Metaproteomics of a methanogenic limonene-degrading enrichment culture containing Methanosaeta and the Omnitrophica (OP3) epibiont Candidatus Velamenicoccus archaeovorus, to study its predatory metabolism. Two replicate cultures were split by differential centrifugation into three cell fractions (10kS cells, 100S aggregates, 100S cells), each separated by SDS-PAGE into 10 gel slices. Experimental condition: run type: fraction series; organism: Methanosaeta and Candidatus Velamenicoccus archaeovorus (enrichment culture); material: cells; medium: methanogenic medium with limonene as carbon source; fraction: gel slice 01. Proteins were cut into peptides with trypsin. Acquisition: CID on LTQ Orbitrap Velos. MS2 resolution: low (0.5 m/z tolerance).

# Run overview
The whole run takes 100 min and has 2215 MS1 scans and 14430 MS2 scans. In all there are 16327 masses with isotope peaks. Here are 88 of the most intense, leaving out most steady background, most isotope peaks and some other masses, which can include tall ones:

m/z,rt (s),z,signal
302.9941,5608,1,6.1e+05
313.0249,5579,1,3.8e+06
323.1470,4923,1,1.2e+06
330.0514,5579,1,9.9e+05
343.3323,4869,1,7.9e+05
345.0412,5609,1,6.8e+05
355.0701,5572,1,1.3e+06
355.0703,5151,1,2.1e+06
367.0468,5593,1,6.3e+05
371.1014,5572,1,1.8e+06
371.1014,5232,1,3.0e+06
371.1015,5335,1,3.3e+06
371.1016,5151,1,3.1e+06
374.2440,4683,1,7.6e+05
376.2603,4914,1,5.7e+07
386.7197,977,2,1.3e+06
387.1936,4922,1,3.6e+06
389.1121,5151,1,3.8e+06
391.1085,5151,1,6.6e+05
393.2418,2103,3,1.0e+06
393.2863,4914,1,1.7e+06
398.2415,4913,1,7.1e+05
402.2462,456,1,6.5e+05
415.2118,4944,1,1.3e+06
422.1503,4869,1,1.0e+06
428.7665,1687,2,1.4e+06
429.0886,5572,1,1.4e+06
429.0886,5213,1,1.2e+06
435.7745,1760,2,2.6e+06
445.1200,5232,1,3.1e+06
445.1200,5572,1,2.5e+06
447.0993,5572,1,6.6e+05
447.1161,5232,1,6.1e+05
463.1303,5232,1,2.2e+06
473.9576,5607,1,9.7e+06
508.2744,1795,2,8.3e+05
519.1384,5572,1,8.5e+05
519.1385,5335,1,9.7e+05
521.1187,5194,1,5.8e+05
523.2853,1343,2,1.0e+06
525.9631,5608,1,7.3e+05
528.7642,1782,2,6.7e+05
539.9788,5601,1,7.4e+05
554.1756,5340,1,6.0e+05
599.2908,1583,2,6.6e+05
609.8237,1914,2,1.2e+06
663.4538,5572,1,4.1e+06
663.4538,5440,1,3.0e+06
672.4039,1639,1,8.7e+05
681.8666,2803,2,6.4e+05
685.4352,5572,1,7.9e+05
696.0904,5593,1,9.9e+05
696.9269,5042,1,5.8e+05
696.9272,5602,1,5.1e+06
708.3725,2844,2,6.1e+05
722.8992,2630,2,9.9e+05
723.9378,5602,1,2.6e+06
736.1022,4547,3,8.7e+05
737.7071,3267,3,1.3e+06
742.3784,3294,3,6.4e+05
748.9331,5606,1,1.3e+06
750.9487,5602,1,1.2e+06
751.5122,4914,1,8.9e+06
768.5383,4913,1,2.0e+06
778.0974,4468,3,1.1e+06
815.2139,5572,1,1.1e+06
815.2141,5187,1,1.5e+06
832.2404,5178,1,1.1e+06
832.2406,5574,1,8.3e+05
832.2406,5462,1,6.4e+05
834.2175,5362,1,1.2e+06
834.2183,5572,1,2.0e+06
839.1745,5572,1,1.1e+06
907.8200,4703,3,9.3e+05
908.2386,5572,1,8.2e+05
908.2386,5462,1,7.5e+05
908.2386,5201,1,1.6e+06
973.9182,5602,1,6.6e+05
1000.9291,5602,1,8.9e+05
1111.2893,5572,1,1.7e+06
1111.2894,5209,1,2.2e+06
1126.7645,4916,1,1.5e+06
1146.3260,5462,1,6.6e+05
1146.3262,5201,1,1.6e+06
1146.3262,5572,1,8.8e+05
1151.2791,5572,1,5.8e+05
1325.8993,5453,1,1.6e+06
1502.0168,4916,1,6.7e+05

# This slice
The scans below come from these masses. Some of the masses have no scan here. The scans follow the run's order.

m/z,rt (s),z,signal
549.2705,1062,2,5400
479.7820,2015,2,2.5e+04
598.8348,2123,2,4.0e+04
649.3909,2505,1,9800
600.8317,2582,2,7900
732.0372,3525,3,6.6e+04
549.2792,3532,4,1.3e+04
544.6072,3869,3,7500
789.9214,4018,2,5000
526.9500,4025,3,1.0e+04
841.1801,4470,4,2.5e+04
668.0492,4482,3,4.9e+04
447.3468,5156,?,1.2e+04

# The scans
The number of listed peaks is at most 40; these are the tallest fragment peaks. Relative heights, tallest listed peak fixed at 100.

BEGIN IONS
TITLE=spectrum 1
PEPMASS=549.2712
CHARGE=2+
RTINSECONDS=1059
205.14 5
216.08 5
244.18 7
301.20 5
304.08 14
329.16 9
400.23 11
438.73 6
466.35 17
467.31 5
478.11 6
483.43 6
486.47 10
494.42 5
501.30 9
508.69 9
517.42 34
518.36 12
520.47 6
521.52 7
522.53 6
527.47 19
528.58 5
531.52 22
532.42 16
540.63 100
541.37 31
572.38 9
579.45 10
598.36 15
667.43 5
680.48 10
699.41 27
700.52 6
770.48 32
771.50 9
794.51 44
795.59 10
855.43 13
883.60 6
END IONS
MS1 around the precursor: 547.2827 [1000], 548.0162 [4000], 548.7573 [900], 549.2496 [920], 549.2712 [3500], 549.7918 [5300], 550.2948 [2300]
Annotated peaks: 466.35: y4, 579.45: y5, 680.48: y6, 794.51: y7, 205.14: b2, 400.23: b4-18, 501.30: b5-18, 540.63: p-18^2, 467.31: y4 M+1, 795.59: y7 M+1
Putative peptide: M(ox)GVNTITM(ox)AK [secure]

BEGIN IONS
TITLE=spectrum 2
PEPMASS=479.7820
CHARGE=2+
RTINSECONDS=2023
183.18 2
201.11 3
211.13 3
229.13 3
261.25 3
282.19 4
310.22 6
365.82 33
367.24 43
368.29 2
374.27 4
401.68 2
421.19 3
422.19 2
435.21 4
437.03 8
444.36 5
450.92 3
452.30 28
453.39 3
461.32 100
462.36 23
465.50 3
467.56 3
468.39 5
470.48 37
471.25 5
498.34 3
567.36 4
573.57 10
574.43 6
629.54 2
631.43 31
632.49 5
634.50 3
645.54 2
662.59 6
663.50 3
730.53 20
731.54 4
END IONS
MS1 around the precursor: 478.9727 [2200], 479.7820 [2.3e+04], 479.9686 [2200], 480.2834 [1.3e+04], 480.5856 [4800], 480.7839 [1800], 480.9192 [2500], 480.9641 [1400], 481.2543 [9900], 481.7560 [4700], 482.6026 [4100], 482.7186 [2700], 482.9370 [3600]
Annotated peaks: 261.25: y2, 374.27: y3, 461.32: y4, 631.43: y6, 730.53: y7, 365.82: y7^2, 229.13: b2, 498.34: b5, 444.36: y4-17, 211.13: b2-18, 310.22: b3-18, 367.24: b4-18, 567.36: b6-18, 201.11: a2, 470.48: p-18^2, 368.29: b4-18 M+1, 462.36: y4 M+1, 632.49: y6 M+1, 731.54: y7 M+1
Putative peptide: EVVGLSINK [secure]

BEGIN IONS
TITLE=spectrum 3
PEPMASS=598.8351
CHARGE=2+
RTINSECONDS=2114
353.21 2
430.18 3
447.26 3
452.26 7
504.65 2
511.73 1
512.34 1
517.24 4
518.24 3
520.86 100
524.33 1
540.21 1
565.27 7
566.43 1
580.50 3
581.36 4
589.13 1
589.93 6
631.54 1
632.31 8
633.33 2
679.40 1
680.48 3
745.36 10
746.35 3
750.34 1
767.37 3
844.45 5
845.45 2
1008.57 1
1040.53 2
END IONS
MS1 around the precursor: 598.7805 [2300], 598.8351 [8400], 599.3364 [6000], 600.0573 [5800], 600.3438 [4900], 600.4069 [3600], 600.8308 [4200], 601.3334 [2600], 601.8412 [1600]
Annotated peaks: 430.18: y4, 517.24: y5, 632.31: y6, 745.36: y7, 844.45: y8, 520.86: y10^2, 353.21: b4, 452.26: b5, 565.27: b6, 680.48: b7, 767.37: b8, 589.93: p-18^2, 566.43: b6 M+1, 633.33: y6 M+1, 746.35: y7 M+1, 845.45: y8 M+1
Putative peptide: GVPVVIDSPASR [secure]

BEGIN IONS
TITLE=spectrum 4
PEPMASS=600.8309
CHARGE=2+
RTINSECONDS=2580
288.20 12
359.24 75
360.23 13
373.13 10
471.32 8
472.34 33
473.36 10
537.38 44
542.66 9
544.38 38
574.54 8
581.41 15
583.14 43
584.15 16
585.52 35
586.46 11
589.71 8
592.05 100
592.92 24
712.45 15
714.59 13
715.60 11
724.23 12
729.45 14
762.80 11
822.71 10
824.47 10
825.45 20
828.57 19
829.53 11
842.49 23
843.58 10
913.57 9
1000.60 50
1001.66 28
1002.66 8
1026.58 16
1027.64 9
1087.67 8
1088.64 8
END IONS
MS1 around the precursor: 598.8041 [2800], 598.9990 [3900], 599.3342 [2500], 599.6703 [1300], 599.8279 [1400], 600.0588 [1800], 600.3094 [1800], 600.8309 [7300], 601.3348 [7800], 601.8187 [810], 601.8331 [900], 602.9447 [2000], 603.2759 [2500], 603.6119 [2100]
Annotated peaks: 288.20: y2, 359.24: y3, 472.34: y4, 585.52: y5, 714.59: y6, 828.57: y7, 1000.60: y9, 1087.67: y10, 544.38: y10^2, 373.13: b4, 729.45: b7, 842.49: b8, 913.57: b9, 1026.58: b10, 712.45: b7-17, 824.47: b8-18, 825.45: b8-17, 592.05: p-18^2, 360.23: y3 M+1, 473.36: y4 M+1, 586.46: y5 M+1, 829.53: y7 M+1, 843.58: b8 M+1, 1001.66: y9 M+1, 1027.64: b10 M+1
Putative peptide: LSGDNELIAIR [secure]

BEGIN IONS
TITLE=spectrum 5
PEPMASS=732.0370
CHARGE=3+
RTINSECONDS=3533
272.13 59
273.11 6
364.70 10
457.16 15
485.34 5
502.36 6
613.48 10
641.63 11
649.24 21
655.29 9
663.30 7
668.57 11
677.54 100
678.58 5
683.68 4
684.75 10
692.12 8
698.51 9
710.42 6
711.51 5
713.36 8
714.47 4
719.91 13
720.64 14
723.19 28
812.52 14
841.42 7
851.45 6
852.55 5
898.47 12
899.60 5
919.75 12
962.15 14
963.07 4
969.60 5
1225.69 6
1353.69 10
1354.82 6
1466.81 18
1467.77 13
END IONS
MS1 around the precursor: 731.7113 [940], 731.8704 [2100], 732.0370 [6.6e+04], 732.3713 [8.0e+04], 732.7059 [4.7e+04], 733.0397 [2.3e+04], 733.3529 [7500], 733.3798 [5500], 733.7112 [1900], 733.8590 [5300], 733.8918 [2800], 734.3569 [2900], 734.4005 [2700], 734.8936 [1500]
Annotated peaks: 272.13: y2, 502.36: y4, 364.70: y6^2, 841.42: y7, 898.47: y8, 663.30: y12^2, 692.12: y13^2, 919.75: y18^2, 684.75: y20^3, 713.36: b8, 812.52: b9, 1225.69: b13, 649.24: b14^2, 1353.69: b15, 677.54: b15^2, 1466.81: b16, 962.15: b20^2, 710.42: y6-18, 851.45: b10-18, 668.57: b15-18^2, 457.16: a6, 613.48: b13^2 or y18^3, 714.47: b8 M+1, 899.60: y8 M+1, 1354.82: b15 M+1, 1467.77: b16 M+1
Putative peptide: AADVGADLVGKVEAGIPEDDPR [secure]

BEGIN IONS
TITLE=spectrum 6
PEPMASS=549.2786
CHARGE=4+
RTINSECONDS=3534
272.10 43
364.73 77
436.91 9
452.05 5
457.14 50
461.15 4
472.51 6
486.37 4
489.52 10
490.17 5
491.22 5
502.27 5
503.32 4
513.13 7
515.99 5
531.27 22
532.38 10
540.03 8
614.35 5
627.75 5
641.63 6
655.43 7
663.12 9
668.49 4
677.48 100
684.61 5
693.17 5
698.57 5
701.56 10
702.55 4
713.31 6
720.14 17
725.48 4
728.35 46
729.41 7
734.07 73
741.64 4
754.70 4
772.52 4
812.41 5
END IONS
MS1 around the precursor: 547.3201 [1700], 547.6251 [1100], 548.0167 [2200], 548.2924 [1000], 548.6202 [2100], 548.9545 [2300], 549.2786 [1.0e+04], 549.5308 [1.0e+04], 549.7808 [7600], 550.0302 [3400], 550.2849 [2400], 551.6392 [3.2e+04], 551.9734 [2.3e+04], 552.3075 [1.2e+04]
Same neutral mass as scan 5, at another charge and at about the same time. Recurring here: scan 5's b8, b9, b15^2, y2, y4, y6^2 and y12^2.
Annotated peaks: 272.10: y2, 502.27: y4, 728.35: y6, 364.73: y6^2, 663.12: y12^2, 713.31: b8, 812.41: b9, 677.48: b15^2, 734.07: b16^2, 436.91: y12-18^3 or y12-17^3, 729.41: y6 M+1
Putative peptide: AADVGADLVGKVEAGIPEDDPR [probable]

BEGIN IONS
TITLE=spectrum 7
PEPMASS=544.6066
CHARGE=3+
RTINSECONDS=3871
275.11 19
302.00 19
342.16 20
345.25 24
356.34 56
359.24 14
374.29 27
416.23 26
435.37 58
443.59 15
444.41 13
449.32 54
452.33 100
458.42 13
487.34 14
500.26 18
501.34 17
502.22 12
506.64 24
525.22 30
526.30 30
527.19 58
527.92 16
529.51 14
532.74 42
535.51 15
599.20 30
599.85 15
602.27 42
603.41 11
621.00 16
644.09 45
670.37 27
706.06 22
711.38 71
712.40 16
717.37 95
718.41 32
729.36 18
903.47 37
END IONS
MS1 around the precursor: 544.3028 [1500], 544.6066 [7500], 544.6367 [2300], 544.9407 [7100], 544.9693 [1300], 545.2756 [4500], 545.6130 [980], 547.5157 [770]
Annotated peaks: 275.11: y3, 374.29: y4, 487.34: y5, 602.27: y6, 717.37: y7, 359.24: y7^2, 903.47: y8, 452.33: y8^2, 729.36: b6, 458.42: b7^2, 525.22: b5-18, 711.38: b6-18, 449.32: b7-18^2, 621.00: b10-18^2, 670.37: b11-18^2, 706.06: b12-18^2, 603.41: y6 M+1, 712.40: b6-18 M+1, 718.41: y7 M+1
Putative peptide: EGKDIWWDDLVAGK [probable]

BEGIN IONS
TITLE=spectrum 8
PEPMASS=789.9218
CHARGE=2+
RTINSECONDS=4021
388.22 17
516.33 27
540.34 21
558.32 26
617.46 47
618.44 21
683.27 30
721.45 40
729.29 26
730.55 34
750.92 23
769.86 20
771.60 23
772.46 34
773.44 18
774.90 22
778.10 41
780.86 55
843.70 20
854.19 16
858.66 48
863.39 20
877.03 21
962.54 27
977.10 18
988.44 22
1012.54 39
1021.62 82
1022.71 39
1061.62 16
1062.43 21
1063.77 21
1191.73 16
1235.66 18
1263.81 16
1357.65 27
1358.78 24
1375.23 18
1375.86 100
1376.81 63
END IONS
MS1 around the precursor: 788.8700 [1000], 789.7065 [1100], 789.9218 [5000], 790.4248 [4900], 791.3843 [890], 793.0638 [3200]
Annotated peaks: 388.22: y4, 516.33: y5, 617.46: y6, 730.55: y7, 858.66: y8, 1021.62: y9, 1235.66: y11, 683.27: y12^2, 558.32: b5, 721.45: b6, 962.54: b8, 1063.77: b9, 1191.73: b10, 1375.86: b12, 540.34: b5-18, 780.86: p-18^2, 1022.71: y9 M+1, 1376.81: b12 M+1
Putative peptide: TLEDVYQLTQAIGK [secure]

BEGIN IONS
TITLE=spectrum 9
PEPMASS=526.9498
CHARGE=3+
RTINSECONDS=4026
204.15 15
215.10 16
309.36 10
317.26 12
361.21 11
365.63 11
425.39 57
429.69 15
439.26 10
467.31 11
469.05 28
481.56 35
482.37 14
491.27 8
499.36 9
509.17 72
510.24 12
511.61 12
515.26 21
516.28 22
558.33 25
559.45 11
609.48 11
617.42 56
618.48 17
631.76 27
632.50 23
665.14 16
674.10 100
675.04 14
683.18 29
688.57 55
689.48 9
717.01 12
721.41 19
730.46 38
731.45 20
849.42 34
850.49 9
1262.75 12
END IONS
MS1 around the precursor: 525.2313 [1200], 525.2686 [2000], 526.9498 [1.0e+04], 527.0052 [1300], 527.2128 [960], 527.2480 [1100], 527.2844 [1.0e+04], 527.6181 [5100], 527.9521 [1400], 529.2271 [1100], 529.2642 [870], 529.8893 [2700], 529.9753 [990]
Same neutral mass as scan 8, at another charge and at about the same time. The peaks in common include scan 8's b5, b6, y5, y6, y7 and y12^2.
Annotated peaks: 204.15: y2, 317.26: y3, 516.28: y5, 617.42: y6, 309.36: y6^2, 730.46: y7, 365.63: y7^2, 429.69: y8^2, 511.61: y9^2, 683.18: y12^2, 215.10: b2, 558.33: b5, 721.41: b6, 361.21: b6^2, 849.42: b7, 425.39: b7^2, 481.56: b8^2, 1262.75: b11, 631.76: b11^2, 688.57: b12^2, 717.01: b13^2, 499.36: y5-17, 609.48: y11-18^2, 674.10: y12-18^2, 559.45: b5 M+1, 731.45: y7 M+1, 850.49: b7 M+1
Putative peptide: TLEDVYQLTQAIGK [secure]

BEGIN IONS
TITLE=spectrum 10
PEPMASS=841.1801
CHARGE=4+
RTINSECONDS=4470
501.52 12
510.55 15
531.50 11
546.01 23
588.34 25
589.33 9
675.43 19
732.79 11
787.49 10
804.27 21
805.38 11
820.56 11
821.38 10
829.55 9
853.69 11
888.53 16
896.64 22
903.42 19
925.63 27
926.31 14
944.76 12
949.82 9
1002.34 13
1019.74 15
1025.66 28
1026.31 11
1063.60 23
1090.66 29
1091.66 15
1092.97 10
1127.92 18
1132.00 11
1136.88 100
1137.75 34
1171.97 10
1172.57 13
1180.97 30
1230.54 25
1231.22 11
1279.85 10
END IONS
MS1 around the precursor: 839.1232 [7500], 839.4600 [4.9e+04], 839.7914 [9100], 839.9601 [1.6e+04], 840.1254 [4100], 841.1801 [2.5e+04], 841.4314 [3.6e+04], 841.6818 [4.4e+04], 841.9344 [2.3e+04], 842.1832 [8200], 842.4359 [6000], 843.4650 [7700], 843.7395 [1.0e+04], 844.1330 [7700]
Annotated peaks: 531.50: y5, 588.34: y6, 675.43: y7, 804.27: y8, 903.42: y9, 949.82: y20^2, 1136.88: y23^2, 1019.74: b9, 510.55: b9^2, 1090.66: b10, 546.01: b10^2, 1180.97: b23^2, 1230.54: b24^2, 1279.85: b25^2, 888.53: b8-18, 589.33: y6 M+1, 805.38: y8 M+1, 1091.66: b10 M+1
Putative peptide: RDEAFLSSLAPNYGGNLDIIGGVVVESGDGALR [probable]

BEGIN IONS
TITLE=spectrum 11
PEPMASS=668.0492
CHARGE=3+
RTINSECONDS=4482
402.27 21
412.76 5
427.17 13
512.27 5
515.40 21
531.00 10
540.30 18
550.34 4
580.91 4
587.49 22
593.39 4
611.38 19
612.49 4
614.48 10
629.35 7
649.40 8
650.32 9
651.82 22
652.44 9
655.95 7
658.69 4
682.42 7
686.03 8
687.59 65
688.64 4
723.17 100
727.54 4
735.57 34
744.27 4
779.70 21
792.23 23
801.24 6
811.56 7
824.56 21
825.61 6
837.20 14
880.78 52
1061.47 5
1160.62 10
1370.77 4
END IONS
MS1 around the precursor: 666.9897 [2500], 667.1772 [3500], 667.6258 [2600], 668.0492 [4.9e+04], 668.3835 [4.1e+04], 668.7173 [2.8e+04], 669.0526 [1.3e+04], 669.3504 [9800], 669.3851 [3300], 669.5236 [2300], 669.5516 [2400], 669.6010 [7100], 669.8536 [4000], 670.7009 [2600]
Annotated peaks: 402.27: y4, 515.40: y5, 614.48: y6, 727.54: y7, 824.56: y8, 412.76: y8^2, 531.00: y10^2, 651.82: y12^2, 687.59: y13^2, 723.17: y14^2, 779.70: y15^2, 837.20: y16^2, 880.78: y17^2, 629.35: b6, 801.24: b15^2, 427.17: b4-18, 611.38: b6-18, 682.42: b7-18, 811.56: b8-18, 1061.47: b10-18, 1160.62: b11-18, 580.91: b11-18^2, 1370.77: b13-18, 686.03: b13-18^2, 735.57: b14-18^2, 792.23: b15-18^2, 540.30: b10^2 or b5-18, 587.49: y11^2 or y17^3, 612.49: b6-18 M+1, 825.61: y8 M+1
Putative peptide: ELSDLAAELHVPLVIGAVR [secure]

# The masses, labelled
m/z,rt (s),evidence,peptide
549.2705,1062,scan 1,M(ox)GVNTITM(ox)AK
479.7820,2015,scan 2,EVVGLSINK
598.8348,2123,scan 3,GVPVVIDSPASR
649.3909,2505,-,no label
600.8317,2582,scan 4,LSGDNELIAIR
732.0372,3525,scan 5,AADVGADLVGKVEAGIPEDDPR
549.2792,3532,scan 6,AADVGADLVGKVEAGIPEDDPR
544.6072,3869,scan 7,EGKDIWWDDLVAGK
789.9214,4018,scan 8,TLEDVYQLTQAIGK
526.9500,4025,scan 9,TLEDVYQLTQAIGK
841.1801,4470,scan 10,RDEAFLSSLAPNYGGNLDIIGGVVVESGDGALR
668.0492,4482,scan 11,ELSDLAAELHVPLVIGAVR
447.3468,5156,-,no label